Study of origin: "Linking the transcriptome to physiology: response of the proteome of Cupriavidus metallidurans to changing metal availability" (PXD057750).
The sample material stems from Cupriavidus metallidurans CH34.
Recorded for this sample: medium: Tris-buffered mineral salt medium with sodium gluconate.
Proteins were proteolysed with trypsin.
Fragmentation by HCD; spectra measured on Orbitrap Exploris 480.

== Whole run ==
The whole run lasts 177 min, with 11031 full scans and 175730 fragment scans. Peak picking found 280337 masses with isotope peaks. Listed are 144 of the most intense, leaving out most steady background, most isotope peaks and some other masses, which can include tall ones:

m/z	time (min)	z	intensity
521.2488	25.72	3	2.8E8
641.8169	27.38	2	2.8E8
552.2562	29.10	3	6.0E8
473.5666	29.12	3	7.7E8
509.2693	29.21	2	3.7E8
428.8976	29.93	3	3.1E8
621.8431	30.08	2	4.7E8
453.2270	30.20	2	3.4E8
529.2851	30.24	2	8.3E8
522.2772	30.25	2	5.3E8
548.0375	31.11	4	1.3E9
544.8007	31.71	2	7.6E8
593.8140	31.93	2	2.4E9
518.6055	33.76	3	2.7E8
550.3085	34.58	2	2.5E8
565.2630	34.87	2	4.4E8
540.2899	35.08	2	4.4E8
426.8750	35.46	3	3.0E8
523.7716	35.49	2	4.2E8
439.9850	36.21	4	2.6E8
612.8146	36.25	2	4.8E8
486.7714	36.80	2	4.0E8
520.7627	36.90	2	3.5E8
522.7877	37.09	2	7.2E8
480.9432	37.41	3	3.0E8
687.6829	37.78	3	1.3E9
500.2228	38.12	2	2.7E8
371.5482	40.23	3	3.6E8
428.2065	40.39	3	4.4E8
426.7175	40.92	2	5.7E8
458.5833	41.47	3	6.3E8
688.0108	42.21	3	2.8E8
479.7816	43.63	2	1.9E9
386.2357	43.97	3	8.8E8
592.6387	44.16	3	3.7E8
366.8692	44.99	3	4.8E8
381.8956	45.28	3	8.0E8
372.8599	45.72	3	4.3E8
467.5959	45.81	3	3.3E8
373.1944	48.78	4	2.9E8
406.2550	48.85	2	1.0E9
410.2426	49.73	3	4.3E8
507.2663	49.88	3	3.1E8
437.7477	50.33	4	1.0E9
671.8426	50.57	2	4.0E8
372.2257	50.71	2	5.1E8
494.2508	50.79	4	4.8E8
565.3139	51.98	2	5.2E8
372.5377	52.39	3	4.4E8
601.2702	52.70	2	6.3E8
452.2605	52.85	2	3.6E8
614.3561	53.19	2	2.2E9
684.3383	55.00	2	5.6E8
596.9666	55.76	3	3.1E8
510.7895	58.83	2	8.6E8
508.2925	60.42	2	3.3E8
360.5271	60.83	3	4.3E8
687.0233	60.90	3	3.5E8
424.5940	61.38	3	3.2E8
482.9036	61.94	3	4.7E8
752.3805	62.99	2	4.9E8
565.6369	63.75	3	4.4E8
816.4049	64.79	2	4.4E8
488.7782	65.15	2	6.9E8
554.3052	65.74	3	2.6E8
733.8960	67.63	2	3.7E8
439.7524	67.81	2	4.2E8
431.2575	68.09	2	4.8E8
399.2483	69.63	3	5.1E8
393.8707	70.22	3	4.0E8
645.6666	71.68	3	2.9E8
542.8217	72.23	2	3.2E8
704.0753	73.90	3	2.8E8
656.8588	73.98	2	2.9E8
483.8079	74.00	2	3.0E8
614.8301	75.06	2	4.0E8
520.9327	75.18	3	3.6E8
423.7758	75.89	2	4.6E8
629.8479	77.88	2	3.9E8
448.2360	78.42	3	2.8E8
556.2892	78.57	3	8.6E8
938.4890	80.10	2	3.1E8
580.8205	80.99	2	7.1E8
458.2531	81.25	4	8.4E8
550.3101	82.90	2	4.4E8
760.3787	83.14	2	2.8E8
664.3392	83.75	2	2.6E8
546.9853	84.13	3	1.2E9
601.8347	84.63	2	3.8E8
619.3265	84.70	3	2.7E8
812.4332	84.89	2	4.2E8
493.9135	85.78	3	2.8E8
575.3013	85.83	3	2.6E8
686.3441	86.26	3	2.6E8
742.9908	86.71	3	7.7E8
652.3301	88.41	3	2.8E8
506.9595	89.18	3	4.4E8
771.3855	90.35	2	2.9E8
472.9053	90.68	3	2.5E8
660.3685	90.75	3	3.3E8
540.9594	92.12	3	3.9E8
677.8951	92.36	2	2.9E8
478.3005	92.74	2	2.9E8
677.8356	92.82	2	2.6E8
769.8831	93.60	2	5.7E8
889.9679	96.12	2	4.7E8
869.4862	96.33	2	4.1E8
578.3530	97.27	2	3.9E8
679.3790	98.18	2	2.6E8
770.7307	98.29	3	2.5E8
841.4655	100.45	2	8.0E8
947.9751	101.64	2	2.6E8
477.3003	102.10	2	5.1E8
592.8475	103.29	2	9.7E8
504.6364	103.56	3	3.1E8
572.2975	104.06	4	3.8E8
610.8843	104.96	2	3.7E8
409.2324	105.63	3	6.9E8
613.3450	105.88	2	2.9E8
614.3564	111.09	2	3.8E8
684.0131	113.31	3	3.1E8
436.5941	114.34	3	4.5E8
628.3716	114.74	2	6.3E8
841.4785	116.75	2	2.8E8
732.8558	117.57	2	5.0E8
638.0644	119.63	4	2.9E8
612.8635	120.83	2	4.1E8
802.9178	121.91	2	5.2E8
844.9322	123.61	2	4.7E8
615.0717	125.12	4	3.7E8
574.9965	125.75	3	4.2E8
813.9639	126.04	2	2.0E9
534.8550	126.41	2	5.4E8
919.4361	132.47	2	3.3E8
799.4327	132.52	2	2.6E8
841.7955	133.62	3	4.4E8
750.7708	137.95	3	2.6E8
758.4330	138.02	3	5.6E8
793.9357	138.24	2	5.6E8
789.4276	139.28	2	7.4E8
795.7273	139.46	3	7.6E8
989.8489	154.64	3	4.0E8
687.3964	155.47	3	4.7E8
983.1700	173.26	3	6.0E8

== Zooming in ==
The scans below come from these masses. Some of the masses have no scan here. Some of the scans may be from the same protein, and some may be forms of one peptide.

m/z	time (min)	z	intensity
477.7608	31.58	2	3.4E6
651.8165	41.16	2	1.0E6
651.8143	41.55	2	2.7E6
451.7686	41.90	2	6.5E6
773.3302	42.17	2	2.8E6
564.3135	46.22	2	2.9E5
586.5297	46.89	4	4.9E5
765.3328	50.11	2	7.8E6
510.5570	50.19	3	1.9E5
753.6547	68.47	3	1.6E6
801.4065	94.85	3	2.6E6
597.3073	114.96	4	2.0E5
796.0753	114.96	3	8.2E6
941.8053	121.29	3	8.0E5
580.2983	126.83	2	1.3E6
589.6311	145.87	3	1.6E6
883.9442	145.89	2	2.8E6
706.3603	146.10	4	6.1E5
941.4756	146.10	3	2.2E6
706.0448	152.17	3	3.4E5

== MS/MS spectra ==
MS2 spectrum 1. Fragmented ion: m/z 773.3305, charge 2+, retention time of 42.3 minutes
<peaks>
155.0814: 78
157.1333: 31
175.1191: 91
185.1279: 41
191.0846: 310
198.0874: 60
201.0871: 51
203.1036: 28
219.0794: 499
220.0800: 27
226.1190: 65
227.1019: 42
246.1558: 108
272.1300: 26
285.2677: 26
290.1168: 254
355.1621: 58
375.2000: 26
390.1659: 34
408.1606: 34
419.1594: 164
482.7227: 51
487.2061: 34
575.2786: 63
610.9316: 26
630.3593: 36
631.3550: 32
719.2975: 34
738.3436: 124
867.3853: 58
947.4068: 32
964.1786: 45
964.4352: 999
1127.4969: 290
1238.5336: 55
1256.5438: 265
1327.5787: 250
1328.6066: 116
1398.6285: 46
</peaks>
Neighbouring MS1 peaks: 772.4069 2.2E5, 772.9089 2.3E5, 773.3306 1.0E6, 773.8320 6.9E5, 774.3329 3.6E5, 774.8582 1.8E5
Interpreted peaks: 175.1191 y1 +R | 246.1558 y2 +A | 375.2000 y3 +E | 575.2786 y5 +AE | 738.3436 y6 +Y | 867.3853 y7 +E | 964.4352 y8 +P | 482.7227 y8++ | 1127.4969 y9 +Y | 1256.5438 y10 +E | 1327.5787 y11 +A | 1398.6285 y12 +A | 219.0794 b2 +M[Oxidation]A | 290.1168 b3 +A | 419.1594 b4 +E | 947.4068 y8-NH3 | 1238.5336 y10-H2O | 155.0814 b2-CH4SO | 226.1190 b3-CH4SO | 355.1621 b4-CH4SO | 191.0846 a2 | 201.0871 internal AE | 227.1019 internal PE | 390.1659 internal EYP
Suggested sequence: M[Oxidation]AAEYPEYAEEAR
Match confidence: firm, 99%
From: UDP-glucuronate decarboxylase U (Rmet_4827, Q1LDT7)

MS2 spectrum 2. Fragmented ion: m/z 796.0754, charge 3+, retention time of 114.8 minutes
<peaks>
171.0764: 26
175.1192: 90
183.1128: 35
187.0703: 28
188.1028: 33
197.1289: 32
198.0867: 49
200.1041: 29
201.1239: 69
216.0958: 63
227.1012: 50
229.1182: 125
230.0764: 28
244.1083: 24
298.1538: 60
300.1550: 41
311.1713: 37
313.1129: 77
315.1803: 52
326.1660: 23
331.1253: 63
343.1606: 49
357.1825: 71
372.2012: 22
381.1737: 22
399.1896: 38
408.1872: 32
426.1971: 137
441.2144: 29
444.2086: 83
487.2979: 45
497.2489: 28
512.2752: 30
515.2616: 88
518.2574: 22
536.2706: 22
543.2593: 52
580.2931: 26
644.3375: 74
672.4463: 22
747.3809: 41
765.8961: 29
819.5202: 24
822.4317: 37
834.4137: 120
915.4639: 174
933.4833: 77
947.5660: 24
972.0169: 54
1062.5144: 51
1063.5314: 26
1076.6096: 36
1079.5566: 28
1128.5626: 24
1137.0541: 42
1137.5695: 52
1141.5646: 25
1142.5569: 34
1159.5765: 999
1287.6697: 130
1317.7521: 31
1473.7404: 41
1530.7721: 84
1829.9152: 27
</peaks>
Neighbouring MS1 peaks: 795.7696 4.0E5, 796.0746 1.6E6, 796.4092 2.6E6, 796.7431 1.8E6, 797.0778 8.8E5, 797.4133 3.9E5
Interpreted peaks: 175.1192 y1 +R | 487.2979 y4 +QAL | 747.3809 y6 +ME | 834.4137 y7 +S | 933.4833 y8 +V | 1062.5144 y9 +E | 1159.5765 y10 +P | 580.2931 y10++ | 1287.6697 y11 +K | 644.3375 y11++ | 1473.7404 y12 +W | 1530.7721 y13 +G | 765.8961 y13++ | 822.4317 y14++ +L | 1829.9152 y16 +GE | 915.4639 y16++ | 1079.5566 y19++ +NTI | 1137.0541 y20++ +D | 229.1182 b2 +ID | 343.1606 b3 +N | 444.2086 b4 +T | 1141.5646 y10-H2O | 1142.5569 y10-NH3 | 1128.5626 y20-NH3++ | 426.1971 b4-H2O | 201.1239 a2 | 187.0703 internal GE | 188.1028 internal NT-CO | 198.0867 internal NT-H2O | 200.1041 internal QA | 216.0958 internal NT | 227.1012 internal PE | 230.0764 internal DN | 244.1083 internal GW | 300.1550 internal IGE | 313.1129 internal DNT-H2O | 315.1803 internal WK | 331.1253 internal DNT | 372.2012 internal GWK
Suggested sequence: IDNTIGELGWKPEVSMEQALR
Match confidence: firm, 99%
From: UDP-glucuronate decarboxylase U (Rmet_4827, Q1LDT7)

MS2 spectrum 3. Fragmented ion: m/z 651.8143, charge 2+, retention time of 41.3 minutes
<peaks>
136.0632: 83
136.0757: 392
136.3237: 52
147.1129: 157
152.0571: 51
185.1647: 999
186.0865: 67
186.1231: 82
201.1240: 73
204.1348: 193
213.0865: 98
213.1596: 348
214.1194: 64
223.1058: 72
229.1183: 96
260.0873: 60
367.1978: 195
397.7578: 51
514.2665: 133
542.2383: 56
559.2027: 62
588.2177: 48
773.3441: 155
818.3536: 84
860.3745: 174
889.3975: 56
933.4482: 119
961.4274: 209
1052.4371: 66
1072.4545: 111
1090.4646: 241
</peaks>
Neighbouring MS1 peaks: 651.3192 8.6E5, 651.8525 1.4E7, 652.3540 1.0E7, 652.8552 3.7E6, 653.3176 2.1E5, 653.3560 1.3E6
Interpreted peaks: 147.1129 y1 +K | 204.1348 y2 +G | 367.1978 y3 +Y | 514.2665 y4 +F | 773.3441 y7 +SGD | 860.3745 y8 +S | 961.4274 y9 +T | 1090.4646 y10 +E | 213.1596 b2 +IV | 186.1231 y2-H2O | 1072.4545 y10-H2O | 185.1647 a2 | 201.1240 internal VE-CO | 229.1183 internal VE | 260.0873 internal SGD | 136.0757 immonium Y
Suggested sequence: IVETSSGDFYGK
Match confidence: firm, 99%
From: UDP-glucuronate decarboxylase U (Rmet_4827, Q1LDT7)

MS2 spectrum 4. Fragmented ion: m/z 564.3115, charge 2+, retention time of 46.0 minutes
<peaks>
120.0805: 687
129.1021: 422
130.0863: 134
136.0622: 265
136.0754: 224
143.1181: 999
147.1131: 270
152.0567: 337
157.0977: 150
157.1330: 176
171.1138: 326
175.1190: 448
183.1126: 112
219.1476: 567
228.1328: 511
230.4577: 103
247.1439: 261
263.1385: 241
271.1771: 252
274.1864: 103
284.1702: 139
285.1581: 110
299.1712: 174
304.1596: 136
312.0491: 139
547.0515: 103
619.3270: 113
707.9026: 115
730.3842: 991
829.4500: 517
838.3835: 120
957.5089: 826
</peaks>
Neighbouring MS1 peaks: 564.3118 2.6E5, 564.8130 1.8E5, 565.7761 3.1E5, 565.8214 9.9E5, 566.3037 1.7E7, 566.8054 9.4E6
Interpreted peaks: 175.1190 y1 +R | 304.1596 y2 +E | 730.3842 y6 | 829.4500 y7 +V | 957.5089 y9 +GA | 171.1138 b2 +GI | 228.1328 b3 +G | 299.1712 b4 +A | 143.1181 a2 | 271.1771 a4 | 129.1021 internal VG-CO | 157.0977 internal VG
Suggested sequence: GIGAVGQQLER
Match confidence: firm, 99%
From: Replication restart protein PriB (priB, Q1LLW9)

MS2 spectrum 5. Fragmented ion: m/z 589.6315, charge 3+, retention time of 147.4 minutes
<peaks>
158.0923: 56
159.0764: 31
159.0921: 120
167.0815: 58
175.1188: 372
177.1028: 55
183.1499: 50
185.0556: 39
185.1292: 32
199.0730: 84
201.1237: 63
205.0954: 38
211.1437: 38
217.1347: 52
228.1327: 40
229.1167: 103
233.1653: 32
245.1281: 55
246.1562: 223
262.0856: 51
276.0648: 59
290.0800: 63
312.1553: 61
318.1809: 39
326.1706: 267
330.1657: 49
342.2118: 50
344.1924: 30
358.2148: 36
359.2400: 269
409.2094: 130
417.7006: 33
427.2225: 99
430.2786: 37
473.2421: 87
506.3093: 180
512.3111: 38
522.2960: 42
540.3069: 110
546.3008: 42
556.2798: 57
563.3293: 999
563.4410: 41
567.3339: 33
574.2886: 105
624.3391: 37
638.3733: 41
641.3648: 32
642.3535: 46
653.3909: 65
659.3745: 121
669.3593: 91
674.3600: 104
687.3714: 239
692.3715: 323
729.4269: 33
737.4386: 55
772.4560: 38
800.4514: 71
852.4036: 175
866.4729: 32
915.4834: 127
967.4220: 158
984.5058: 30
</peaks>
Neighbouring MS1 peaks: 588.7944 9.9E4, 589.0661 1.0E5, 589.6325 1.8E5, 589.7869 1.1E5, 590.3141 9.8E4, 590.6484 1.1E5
Interpreted peaks: 175.1188 y1 +R | 246.1562 y2 +A | 359.2400 y3 +L | 506.3093 y4 +F | 563.3293 y5 +G | 692.3715 y6 +E | 852.4036 y7 +C[Carbamidomethyl] | 967.4220 y8 +D | 245.1281 b2 +FP | 358.2148 b3 +L | 473.2421 b4 +D | 574.2886 b5 +T | 687.3714 b6 +L | 800.4514 b7 +L | 915.4834 b8 +D | 158.0923 y1-NH3 | 342.2118 y3-NH3 | 546.3008 y5-NH3 | 674.3600 y6-H2O | 417.7006 y7-H2O++ | 556.2798 b5-H2O | 669.3593 b6-H2O | 217.1347 a2 | 659.3745 a6 | 772.4560 a7 | 177.1028 internal GF-CO | 183.1499 internal PL-CO | 185.1292 internal LA | 201.1237 internal LD-CO | 205.0954 internal GF | 211.1437 internal PL | 229.1167 internal LD | 262.0856 internal C[Carbamidomethyl]E-CO | 276.0648 internal DC[Carbamidomethyl] | 290.0800 internal C[Carbamidomethyl]E | 312.1553 internal LDT-H2O | 318.1809 internal GFL | 326.1706 internal PLD | 330.1657 internal LDT | 540.3069 internal PLDTL | 653.3909 internal PLDTLL
Suggested sequence: FPLDTLLDC[Carbamidomethyl]EGFLAR
Match confidence: firm, 99%
From: Replication restart protein PriB (priB, Q1LLW9)

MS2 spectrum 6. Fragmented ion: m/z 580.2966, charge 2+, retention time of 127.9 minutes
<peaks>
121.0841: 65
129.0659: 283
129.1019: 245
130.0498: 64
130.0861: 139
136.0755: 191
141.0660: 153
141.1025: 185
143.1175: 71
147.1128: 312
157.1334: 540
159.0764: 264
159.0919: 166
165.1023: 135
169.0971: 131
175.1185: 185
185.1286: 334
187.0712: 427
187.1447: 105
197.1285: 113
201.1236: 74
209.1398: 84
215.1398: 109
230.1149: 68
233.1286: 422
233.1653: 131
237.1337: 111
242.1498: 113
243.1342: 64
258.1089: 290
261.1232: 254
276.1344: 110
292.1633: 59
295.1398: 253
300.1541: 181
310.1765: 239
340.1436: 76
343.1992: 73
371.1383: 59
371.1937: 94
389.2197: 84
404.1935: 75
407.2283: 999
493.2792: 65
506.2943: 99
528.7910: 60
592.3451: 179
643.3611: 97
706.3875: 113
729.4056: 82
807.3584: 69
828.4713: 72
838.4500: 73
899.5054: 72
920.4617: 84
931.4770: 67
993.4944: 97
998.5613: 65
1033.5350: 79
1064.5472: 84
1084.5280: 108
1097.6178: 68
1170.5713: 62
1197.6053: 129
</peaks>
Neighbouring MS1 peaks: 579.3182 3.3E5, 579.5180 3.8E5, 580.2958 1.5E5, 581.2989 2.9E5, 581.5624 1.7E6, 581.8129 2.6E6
Interpreted peaks: no ion series assigned
Suggested sequence: no reliable match

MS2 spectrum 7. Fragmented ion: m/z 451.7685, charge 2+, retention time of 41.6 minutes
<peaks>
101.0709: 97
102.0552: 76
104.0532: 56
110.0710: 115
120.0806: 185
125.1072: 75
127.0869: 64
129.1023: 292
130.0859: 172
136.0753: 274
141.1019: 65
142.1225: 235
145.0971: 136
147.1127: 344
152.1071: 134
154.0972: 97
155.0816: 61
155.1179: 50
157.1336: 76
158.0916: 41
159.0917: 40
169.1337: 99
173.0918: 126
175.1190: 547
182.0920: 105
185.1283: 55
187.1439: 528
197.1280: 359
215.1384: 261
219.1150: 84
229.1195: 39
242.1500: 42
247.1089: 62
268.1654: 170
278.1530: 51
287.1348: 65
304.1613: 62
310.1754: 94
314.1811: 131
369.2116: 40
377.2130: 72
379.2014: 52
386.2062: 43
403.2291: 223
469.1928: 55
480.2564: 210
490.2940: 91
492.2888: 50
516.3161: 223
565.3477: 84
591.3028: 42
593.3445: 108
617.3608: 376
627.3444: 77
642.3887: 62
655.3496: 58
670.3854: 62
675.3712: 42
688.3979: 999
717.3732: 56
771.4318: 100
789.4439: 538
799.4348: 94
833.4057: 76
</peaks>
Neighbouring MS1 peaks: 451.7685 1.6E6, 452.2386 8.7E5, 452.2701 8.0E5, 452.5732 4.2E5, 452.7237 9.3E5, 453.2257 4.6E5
Interpreted peaks: 175.1190 y1 +R | 304.1613 y2 +E | 403.2291 y3 +V | 516.3161 y4 +L | 617.3608 y5 +T | 688.3979 y6 +A | 789.4439 y7 +T | 215.1384 b2 +LT | 158.0916 y1-NH3 | 287.1348 y2-NH3 | 386.2062 y3-NH3 | 670.3854 y6-H2O | 771.4318 y7-H2O | 197.1280 b2-H2O | 268.1654 b3-H2O | 369.2116 b4-H2O | 187.1439 a2 | 145.0971 internal TA-CO | 155.0816 internal TA-H2O | 173.0918 internal TA | 229.1195 internal VE | 102.0552 immonium E
Suggested sequence: LTATLVER
Match confidence: firm, 99%
From: Replication restart protein PriB (priB, Q1LLW9)

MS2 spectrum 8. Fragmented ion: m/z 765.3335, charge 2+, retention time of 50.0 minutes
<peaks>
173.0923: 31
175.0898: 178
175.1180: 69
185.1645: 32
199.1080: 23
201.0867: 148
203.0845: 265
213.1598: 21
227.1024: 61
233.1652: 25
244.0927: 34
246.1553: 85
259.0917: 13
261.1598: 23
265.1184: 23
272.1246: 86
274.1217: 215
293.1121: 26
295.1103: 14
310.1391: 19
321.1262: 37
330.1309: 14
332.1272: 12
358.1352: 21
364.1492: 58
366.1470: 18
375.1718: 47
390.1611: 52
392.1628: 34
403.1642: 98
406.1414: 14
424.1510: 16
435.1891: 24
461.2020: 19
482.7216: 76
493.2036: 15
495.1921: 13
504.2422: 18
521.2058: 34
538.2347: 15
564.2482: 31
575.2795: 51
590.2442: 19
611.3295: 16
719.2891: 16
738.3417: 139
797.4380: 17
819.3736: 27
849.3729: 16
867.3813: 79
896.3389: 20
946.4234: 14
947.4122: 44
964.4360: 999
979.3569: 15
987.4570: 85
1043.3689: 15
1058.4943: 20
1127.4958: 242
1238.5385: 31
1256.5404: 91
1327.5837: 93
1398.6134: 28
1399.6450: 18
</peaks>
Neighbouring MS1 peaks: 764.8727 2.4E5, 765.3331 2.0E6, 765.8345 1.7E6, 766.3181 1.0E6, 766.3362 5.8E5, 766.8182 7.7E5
Against scan 1, this peptide measures about 15.99 Da lighter. Shared peaks include that scan's y6, y7, y8, y8++, y9, y10, y11 and y12. Moved by the same mass: that scan's b2 to 203.0845, b3 to 274.1217, b4 to 403.1642.
Interpreted peaks: 175.1180 y1 +R | 246.1553 y2 +A | 504.2422 y4 +EE | 575.2795 y5 +A | 738.3417 y6 +Y | 867.3813 y7 +E | 964.4360 y8 +P | 482.7216 y8++ | 1127.4958 y9 +Y | 564.2482 y9++ | 1256.5404 y10 +E | 1327.5837 y11 +A | 1398.6134 y12 +A | 203.0845 b2 +MA | 274.1217 b3 +A | 403.1642 b4 +E | 849.3729 y7-H2O | 946.4234 y8-H2O | 947.4122 y8-NH3 | 1238.5385 y10-H2O | 175.0898 a2 | 375.1718 a4 | 173.0923 internal AE-CO | 199.1080 internal PE-CO | 201.0867 internal AE | 227.1024 internal PE | 259.0917 internal EE | 265.1184 internal EY-CO | 272.1246 internal AAE | 293.1121 internal EY | 330.1309 internal AEE | 364.1492 internal AEY | 435.1891 internal AAEY | 461.2020 internal AEYP | 590.2442 internal PEYAE | 719.2891 internal PEYAEE
Suggested sequence: MAAEYPEYAEEAR
Match confidence: firm, 99%
From: UDP-glucuronate decarboxylase U (Rmet_4827, Q1LDT7)

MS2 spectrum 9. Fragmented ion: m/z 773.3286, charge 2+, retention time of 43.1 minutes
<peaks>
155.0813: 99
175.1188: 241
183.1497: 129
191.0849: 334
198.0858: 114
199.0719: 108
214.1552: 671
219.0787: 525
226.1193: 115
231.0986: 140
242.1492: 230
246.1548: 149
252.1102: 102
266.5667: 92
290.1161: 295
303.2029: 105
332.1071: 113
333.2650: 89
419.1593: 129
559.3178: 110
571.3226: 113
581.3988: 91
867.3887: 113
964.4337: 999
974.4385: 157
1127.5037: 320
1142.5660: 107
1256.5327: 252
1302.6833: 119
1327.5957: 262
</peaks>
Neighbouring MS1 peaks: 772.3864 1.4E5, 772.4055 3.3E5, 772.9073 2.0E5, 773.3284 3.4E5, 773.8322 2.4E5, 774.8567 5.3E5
Same precursor as scan 1. The peaks in common include that scan's b4, y1, y2, y7, y8, y9, y10 and y11.
Interpreted peaks: 175.1188 y1 +R | 246.1548 y2 +A | 867.3887 y7 | 964.4337 y8 +P | 1127.5037 y9 +Y | 1256.5327 y10 +E | 1327.5957 y11 +A | 219.0787 b2 +M[Oxidation]A | 290.1161 b3 +A | 419.1593 b4 +E | 155.0813 b2-CH4SO | 226.1193 b3-CH4SO | 191.0849 a2
Suggested sequence: M[Oxidation]AAEYPEYAEEAR
Match confidence: firm, 99%
From: UDP-glucuronate decarboxylase U (Rmet_4827, Q1LDT7)

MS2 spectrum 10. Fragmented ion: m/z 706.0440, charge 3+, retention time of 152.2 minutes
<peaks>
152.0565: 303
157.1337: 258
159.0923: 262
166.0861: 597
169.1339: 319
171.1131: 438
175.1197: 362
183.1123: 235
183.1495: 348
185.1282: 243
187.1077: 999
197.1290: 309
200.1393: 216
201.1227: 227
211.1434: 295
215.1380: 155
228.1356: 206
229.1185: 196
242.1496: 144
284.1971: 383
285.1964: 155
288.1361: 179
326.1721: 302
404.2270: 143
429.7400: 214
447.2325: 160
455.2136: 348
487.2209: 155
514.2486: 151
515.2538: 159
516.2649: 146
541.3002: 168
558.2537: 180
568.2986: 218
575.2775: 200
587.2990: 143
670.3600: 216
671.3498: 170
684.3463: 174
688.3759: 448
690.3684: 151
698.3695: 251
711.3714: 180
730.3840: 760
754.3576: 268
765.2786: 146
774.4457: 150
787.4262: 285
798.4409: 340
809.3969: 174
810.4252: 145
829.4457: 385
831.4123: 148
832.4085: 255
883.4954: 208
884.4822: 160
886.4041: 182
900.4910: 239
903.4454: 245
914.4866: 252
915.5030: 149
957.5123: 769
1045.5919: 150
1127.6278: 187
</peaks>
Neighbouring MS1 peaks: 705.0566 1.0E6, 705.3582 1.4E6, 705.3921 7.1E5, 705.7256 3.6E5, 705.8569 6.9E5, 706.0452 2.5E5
Against scan 4, this peptide measures about 988.50 Da heavier. Shared peaks include scan 4's y1, y6, y7 and y9.
Interpreted peaks: 175.1197 y1 +R | 730.3840 y6 | 829.4457 y7 +V | 900.4910 y8 +A | 957.5123 y9 +G | 1127.6278 y11 +GI | 228.1356 b2 +QV | 575.2775 b5 +EFA | 688.3759 b6 +I | 787.4262 b7 +V | 798.4409 y16-NH3++ | 487.2209 b4-NH3 | 558.2537 b5-NH3 | 670.3600 b6-H2O | 671.3498 b6-NH3 | 200.1393 a2 | 242.1496 internal IGA | 284.1971 internal AIV
Suggested sequence: QVEFAIVAMGIGAVGQQLER
Match confidence: firm, 99%
From: Replication restart protein PriB (priB, Q1LLW9)

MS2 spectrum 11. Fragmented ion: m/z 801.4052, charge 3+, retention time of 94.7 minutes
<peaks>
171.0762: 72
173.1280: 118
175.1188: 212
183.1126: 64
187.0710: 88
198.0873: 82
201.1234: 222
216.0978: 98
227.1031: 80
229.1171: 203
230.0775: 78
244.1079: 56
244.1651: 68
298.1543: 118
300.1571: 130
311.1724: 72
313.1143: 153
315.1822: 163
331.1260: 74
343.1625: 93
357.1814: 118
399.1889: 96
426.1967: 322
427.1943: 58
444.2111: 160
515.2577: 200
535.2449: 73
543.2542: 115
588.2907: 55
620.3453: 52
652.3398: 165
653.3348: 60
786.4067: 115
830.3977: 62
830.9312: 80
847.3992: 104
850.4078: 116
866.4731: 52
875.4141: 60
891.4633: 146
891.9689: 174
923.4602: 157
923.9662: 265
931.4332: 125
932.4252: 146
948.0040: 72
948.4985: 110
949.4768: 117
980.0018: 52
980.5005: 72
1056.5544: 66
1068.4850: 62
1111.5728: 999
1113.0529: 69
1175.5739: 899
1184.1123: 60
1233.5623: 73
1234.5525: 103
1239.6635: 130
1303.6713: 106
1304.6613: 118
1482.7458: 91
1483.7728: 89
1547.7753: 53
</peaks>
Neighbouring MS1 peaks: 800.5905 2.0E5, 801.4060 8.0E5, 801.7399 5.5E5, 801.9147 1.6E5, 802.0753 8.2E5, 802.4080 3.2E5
Relative to scan 2, the neutral mass is about 15.99 Da heavier. Shared peaks include scan 2's b2, b3, b4 and y1. Shifted by that mass, divided by the ion's charge: scan 2's y7 to 850.4078, y8 to 949.4768, y10 to 1175.5739, y10++ to 588.2907, y11 to 1303.6713.
Interpreted peaks: 175.1188 y1 +R | 850.4078 y7 | 949.4768 y8 +V | 1175.5739 y10 +PE | 588.2907 y10++ | 1303.6713 y11 +K | 652.3398 y11++ | 923.4602 y16++ | 980.0018 y17++ +I | 229.1171 b2 +ID | 343.1625 b3 +N | 444.2111 b4 +T | 300.1571 y5-NH3++ | 786.4067 y7-CH4SO | 1111.5728 y10-CH4SO | 1239.6635 y11-CH4SO | 891.4633 y16-CH4SO++ | 948.0040 y17-CH4SO++ | 426.1967 b4-H2O | 201.1234 a2 | 313.1143 internal DNT-H2O | 331.1260 internal DNT | 891.9689 y16-CH4SO++ M+1 | 923.9662 y16++ M+1 | 948.4985 y17-CH4SO++ M+1 | 980.5005 y17++ M+1
Suggested sequence: IDNTIGELGWKPEVSM[Oxidation]EQALR
Match confidence: good, 90%
From: UDP-glucuronate decarboxylase U (Rmet_4827, Q1LDT7)

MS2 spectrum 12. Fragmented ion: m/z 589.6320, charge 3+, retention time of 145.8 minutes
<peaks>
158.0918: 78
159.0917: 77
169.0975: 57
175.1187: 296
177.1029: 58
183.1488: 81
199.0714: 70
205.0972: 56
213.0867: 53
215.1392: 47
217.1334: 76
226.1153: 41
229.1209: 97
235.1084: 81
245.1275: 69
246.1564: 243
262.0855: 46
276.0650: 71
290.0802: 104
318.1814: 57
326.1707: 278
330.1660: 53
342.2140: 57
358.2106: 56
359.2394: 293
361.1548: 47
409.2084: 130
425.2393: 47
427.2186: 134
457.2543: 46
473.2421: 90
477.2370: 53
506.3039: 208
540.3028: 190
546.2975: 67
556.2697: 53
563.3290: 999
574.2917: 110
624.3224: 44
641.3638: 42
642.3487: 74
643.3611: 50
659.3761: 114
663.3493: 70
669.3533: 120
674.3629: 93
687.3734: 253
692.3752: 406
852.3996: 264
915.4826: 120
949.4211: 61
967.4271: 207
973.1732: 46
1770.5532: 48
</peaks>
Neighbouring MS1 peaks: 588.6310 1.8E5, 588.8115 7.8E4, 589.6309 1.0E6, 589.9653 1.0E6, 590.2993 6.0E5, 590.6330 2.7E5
The same precursor as scan 5, but 2 min earlier. The peaks in common include that scan's y1, y2, y3, y4, y5, y6, y7 and y8.
Interpreted peaks: 175.1187 y1 +R | 246.1564 y2 +A | 359.2394 y3 +L | 506.3039 y4 +F | 563.3290 y5 +G | 692.3752 y6 +E | 852.3996 y7 +C[Carbamidomethyl] | 967.4271 y8 +D | 245.1275 b2 +FP | 358.2106 b3 +L | 473.2421 b4 +D | 574.2917 b5 +T | 687.3734 b6 +L | 915.4826 b8 +LD | 158.0918 y1-NH3 | 342.2140 y3-NH3 | 546.2975 y5-NH3 | 674.3629 y6-H2O | 949.4211 y8-H2O | 556.2697 b5-H2O | 669.3533 b6-H2O | 217.1334 a2 | 659.3761 a6 | 177.1029 internal GF-CO | 205.0972 internal GF | 215.1392 internal TL | 262.0855 internal C[Carbamidomethyl]E-CO | 276.0650 internal DC[Carbamidomethyl] | 290.0802 internal C[Carbamidomethyl]E | 318.1814 internal GFL | 326.1707 internal PLD | 330.1660 internal LDT | 427.2186 internal PLDT | 540.3028 internal PLDTL
Suggested sequence: FPLDTLLDC[Carbamidomethyl]EGFLAR
Match confidence: firm, 99%
From: Replication restart protein PriB (priB, Q1LLW9)

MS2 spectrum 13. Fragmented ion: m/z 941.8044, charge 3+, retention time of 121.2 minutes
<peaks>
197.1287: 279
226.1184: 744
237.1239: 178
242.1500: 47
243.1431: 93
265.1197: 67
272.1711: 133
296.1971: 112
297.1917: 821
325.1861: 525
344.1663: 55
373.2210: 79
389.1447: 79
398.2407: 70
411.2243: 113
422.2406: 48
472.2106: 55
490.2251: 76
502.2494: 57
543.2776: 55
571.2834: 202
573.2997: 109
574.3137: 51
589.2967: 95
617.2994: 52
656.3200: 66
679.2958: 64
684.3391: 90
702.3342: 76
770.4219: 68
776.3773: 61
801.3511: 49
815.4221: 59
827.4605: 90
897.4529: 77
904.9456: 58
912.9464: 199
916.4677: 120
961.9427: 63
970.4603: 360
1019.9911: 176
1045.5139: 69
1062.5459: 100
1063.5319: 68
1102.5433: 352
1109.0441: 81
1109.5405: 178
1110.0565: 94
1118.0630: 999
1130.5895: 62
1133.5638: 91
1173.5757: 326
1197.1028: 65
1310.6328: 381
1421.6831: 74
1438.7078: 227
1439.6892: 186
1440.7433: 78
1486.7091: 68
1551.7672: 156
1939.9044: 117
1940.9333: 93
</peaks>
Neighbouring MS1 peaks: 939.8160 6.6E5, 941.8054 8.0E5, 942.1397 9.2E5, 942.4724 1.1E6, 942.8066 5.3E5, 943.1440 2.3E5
Interpreted peaks: 272.1711 y2 +PR | 373.2210 y3 +T | 573.2997 y5 +AE | 702.3342 y6 +E | 815.4221 y7 +L | 916.4677 y8 +T | 1045.5139 y9 +E | 1102.5433 y10 +G | 1173.5757 y11 +A | 1310.6328 y12 +H | 1438.7078 y13 +Q | 1551.7672 y14 +L | 776.3773 y14++ | 912.9464 y16++ +C[Carbamidomethyl]I | 1939.9044 y17 +N[Deamidated] | 970.4603 y17++ | 1019.9911 y18++ +V | 1118.0630 y20++ +PV | 265.1197 b2 +YT | 490.2251 b5 +PAG | 589.2967 b6 +V | 684.3391 y6-H2O | 1421.6831 y13-NH3 | 961.9427 y17-NH3++ | 1109.0441 y20-H2O++ | 1109.5405 y20-NH3++ | 344.1663 b3-H2O | 472.2106 b5-H2O | 571.2834 b6-H2O | 237.1239 a2 | 197.1287 internal VP | 226.1184 internal PAG | 242.1500 internal LQ | 296.1971 internal VPV | 325.1861 internal PAGV | 411.2243 internal PVVN[Deamidated] | 422.2406 internal PAGVP
Suggested sequence: YTPAGVPVVN[Deamidated]C[Carbamidomethyl]ILQHAGETLEAETPR
Match confidence: firm, 99%
From: Replication restart protein PriB (priB, Q1LLW9)

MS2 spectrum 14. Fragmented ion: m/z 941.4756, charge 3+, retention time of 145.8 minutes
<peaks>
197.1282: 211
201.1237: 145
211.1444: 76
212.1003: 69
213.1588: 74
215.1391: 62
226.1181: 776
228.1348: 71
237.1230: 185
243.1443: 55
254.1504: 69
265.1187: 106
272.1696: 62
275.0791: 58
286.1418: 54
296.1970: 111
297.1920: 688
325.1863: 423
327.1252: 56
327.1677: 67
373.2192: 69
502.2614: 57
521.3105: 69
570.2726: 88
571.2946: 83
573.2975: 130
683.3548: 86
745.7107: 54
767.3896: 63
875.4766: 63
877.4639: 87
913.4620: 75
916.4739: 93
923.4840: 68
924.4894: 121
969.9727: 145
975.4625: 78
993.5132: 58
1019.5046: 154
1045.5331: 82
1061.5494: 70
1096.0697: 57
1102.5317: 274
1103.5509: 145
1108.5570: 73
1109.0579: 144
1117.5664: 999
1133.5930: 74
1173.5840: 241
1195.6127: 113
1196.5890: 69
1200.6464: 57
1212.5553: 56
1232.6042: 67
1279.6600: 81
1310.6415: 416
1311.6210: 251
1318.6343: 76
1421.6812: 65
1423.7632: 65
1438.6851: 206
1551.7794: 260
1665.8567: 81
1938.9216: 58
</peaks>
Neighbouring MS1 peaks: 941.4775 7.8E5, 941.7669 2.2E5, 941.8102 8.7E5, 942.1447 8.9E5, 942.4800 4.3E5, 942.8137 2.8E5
Relative to scan 13, this peptide measures about 0.99 Da lighter. Shared peaks include that scan's y5, y8, y9, y10, y11, y12, y13 and y14. Shifted by that mass, divided by the ion's charge: that scan's y17 to 1938.9216, y17++ to 969.9727, y18++ to 1019.5046, y20++ to 1117.5664.
Interpreted peaks: 272.1696 y2 +PR | 373.2192 y3 +T | 502.2614 y4 +E | 573.2975 y5 +A | 916.4739 y8 +TLE | 1045.5331 y9 +E | 1102.5317 y10 +G | 1173.5840 y11 +A | 1310.6415 y12 +H | 1438.6851 y13 +Q | 1551.7794 y14 +L | 1938.9216 y17 +NC[Carbamidomethyl]I | 969.9727 y17++ | 1019.5046 y18++ +V | 1117.5664 y20++ +PV | 1195.6127 y22++ +GV | 1279.6600 y24++ +PA | 265.1187 b2 +YT | 1421.6812 y13-NH3 | 767.3896 y14-H2O++ | 1108.5570 y20-H2O++ | 1109.0579 y20-NH3++ | 571.2946 b6-H2O | 237.1230 a2 | 197.1282 internal VP | 215.1391 internal TL | 226.1181 internal PAG | 228.1348 internal AGV | 254.1504 internal GVP | 275.0791 internal NC[Carbamidomethyl] | 296.1970 internal VPV | 325.1863 internal PAGV | 327.1677 internal TPAG | 521.3105 internal PAGVPV | 570.2726 internal PVVNC[Carbamidomethyl] | 683.3548 internal PVVNC[Carbamidomethyl]I
Suggested sequence: YTPAGVPVVNC[Carbamidomethyl]ILQHAGETLEAETPR
Match confidence: firm, 99%
From: Replication restart protein PriB (priB, Q1LLW9)

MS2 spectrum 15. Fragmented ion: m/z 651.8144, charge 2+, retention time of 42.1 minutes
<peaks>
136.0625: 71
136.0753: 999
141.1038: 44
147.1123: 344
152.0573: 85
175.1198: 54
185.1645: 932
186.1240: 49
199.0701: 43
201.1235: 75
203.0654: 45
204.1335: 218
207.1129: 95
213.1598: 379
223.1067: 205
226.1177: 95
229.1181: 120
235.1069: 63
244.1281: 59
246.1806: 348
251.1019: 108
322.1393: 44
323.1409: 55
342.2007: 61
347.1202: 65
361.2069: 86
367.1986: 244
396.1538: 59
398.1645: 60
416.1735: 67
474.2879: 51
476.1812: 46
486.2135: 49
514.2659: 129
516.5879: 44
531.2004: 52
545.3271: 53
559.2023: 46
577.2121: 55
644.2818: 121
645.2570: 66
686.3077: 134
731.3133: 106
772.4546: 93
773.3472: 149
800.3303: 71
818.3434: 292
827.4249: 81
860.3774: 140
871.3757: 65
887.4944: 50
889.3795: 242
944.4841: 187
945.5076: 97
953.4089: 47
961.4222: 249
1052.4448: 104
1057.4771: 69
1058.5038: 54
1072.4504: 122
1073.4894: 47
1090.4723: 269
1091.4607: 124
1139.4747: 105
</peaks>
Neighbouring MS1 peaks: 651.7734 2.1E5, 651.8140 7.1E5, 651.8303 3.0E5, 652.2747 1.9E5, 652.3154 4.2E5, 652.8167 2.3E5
The same precursor as scan 3. The peaks in common include that scan's y1, y2, y3, y4, y7, y8, y9 and y10.
Interpreted peaks: 147.1123 y1 +K | 204.1335 y2 +G | 367.1986 y3 +Y | 514.2659 y4 +F | 686.3077 y6 +GD | 773.3472 y7 +S | 860.3774 y8 +S | 961.4222 y9 +T | 1090.4723 y10 +E | 213.1598 b2 +IV | 342.2007 b3 +E | 186.1240 y2-H2O | 1072.4504 y10-H2O | 185.1645 a2 | 201.1235 internal VE-CO | 229.1181 internal VE | 347.1202 internal SSGD | 136.0753 immonium Y
Suggested sequence: IVETSSGDFYGK
Match confidence: firm, 99%
From: UDP-glucuronate decarboxylase U (Rmet_4827, Q1LDT7)

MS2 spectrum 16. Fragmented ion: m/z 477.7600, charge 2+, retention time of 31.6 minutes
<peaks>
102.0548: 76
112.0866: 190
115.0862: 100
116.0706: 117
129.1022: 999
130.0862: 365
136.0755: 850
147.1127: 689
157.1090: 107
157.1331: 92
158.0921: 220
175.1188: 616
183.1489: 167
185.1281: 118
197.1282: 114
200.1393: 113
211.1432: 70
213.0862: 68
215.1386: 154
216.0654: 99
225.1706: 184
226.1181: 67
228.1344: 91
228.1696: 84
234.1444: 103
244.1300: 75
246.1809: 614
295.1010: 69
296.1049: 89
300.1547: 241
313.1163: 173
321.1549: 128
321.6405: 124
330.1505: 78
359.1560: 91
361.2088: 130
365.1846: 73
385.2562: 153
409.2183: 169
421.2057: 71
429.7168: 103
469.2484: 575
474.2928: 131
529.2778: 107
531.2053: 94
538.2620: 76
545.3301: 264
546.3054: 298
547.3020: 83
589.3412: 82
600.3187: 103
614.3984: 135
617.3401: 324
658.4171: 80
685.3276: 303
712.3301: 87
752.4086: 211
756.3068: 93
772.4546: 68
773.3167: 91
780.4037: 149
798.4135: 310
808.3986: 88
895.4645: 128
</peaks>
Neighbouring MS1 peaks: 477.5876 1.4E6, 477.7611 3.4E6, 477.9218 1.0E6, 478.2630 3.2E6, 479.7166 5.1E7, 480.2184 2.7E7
Interpreted peaks: 175.1188 y1 +R | 409.2183 y3 +AY | 538.2620 y4 +E | 685.3276 y5 +F | 798.4135 y6 +I | 546.3054 b4 | 617.3401 b5 +A | 780.4037 b6 +Y | 157.1090 y1-H2O | 158.0921 y1-NH3 | 321.1549 y2-NH3 | 529.2778 b4-NH3 | 600.3187 b5-NH3 | 589.3412 a5 | 752.4086 a6 | 469.2484 precursor-NH3++ | 102.0548 immonium E | 112.0866 immonium R-NH3 | 136.0755 immonium Y
Suggested sequence: RIFEAYR
Match confidence: firm, 99%
From: UDP-glucuronate decarboxylase U (Rmet_4827, Q1LDT7)

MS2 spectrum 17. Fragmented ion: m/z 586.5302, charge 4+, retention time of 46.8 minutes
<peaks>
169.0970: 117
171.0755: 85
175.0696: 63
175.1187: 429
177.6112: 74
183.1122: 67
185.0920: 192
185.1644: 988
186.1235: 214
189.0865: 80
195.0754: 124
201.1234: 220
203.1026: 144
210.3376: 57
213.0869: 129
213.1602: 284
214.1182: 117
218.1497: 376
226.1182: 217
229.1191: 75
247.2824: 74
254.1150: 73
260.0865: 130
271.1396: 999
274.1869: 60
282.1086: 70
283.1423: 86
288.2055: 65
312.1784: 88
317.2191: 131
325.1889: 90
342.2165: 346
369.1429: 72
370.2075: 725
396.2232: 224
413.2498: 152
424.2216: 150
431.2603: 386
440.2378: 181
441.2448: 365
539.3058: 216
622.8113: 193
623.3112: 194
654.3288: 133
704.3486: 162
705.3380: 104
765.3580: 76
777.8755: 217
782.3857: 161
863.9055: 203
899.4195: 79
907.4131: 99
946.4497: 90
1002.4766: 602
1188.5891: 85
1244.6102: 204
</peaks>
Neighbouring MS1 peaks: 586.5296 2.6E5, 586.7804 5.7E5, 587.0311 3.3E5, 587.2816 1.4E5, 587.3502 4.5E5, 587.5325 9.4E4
Interpreted peaks: 175.1187 y1 +R | 312.1784 y2 +H | 440.2378 y3 +Q | 539.3058 y4 +V | 654.3288 y5 +D | 782.3857 y6 +Q | 1002.4766 y8 +GY | 1244.6102 y10 +GK[Carbamidomethyl] | 622.8113 y10++ | 704.3486 y11++ +Y | 777.8755 y12++ +F | 863.9055 y14++ +GD | 907.4131 y15++ +S | 213.1602 b2 +IV | 765.3580 y6-NH3 | 185.1644 a2 | 260.0865 internal SGD | 623.3112 y10++ M+1
Suggested sequence: IVETSSGDFYGK[Carbamidomethyl]GYQDVQHR
Match confidence: fair, 75%
From: UDP-glucuronate decarboxylase U (Rmet_4827, Q1LDT7), if the peptide is right

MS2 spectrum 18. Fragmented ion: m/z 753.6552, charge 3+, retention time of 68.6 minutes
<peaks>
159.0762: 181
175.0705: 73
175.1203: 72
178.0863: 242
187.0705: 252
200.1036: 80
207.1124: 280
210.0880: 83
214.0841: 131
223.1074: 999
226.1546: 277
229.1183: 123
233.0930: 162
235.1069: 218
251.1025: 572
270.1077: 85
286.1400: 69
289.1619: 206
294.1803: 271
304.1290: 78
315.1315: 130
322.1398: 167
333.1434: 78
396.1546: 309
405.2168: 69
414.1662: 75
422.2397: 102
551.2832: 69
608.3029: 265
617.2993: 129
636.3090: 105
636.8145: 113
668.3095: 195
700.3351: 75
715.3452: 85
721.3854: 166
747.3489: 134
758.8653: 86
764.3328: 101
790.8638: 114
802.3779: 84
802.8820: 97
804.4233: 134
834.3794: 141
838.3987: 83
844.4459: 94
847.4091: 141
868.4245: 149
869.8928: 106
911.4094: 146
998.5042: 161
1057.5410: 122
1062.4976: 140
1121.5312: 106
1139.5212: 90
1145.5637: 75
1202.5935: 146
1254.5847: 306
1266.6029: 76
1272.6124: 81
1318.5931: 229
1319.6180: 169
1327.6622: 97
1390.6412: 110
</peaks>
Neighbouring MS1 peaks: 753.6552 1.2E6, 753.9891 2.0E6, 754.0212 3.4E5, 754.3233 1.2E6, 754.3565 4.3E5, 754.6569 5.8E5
Interpreted peaks: no ion series assigned
Suggested sequence: no reliable match
Part of the spectrum fits: GEVEETPKPGDPLFM[Oxidation]NVDNR [z=3] - 175.1203 y1 | 187.0705 b2 | 286.1400 b3 | 289.1619 y2 | 617.2993 y5 | 764.3328 y6 | 911.4094 y7 | 1139.5212 b11 | 1390.6412 y12

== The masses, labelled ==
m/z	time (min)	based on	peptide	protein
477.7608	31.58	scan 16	RIFEAYR	UDP-glucuronate decarboxylase U (Q1LDT7)
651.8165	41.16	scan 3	IVETSSGDFYGK	UDP-glucuronate decarboxylase U (Q1LDT7)
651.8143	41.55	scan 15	IVETSSGDFYGK	UDP-glucuronate decarboxylase U (Q1LDT7)
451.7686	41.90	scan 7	LTATLVER	priB
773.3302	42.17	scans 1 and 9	M[Oxidation]AAEYPEYAEEAR	UDP-glucuronate decarboxylase U (Q1LDT7)
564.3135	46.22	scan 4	GIGAVGQQLER	priB
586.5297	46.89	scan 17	IVETSSGDFYGK[Carbamidomethyl]GYQDVQHR (uncertain)	UDP-glucuronate decarboxylase U (Q1LDT7), if the peptide is right
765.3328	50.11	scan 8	MAAEYPEYAEEAR	UDP-glucuronate decarboxylase U (Q1LDT7)
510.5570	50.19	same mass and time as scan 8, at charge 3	MAAEYPEYAEEAR	UDP-glucuronate decarboxylase U (Q1LDT7)
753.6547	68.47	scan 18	unknown	-
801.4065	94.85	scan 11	IDNTIGELGWKPEVSM[Oxidation]EQALR	UDP-glucuronate decarboxylase U (Q1LDT7)
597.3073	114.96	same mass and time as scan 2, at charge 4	IDNTIGELGWKPEVSMEQALR	UDP-glucuronate decarboxylase U (Q1LDT7)
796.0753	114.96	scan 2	IDNTIGELGWKPEVSMEQALR	UDP-glucuronate decarboxylase U (Q1LDT7)
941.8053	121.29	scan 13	YTPAGVPVVN[Deamidated]C[Carbamidomethyl]ILQHAGETLEAETPR	priB
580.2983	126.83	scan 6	unknown	-
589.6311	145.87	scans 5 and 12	FPLDTLLDC[Carbamidomethyl]EGFLAR	priB
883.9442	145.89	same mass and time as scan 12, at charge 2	FPLDTLLDC[Carbamidomethyl]EGFLAR	priB
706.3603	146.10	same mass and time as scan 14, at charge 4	YTPAGVPVVNC[Carbamidomethyl]ILQHAGETLEAETPR	priB
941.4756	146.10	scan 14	YTPAGVPVVNC[Carbamidomethyl]ILQHAGETLEAETPR	priB
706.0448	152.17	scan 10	QVEFAIVAMGIGAVGQQLER	priB

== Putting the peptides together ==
- Scans 1, 2, 3, 8, 9, 11, 15 and 16: 4 peptides of UDP-glucuronate decarboxylase U (Rmet_4827, Q1LDT7). These scans cover residues 272-284, 288-299 and 311-338 of its 352 residues. Scan 17 may belong here too.
- Scans 4, 5, 7, 10, 12, 13 and 14: 5 peptides of Replication restart protein PriB (priB, Q1LLW9). These scans cover residues 6-13 and 18-78 of its 99 residues.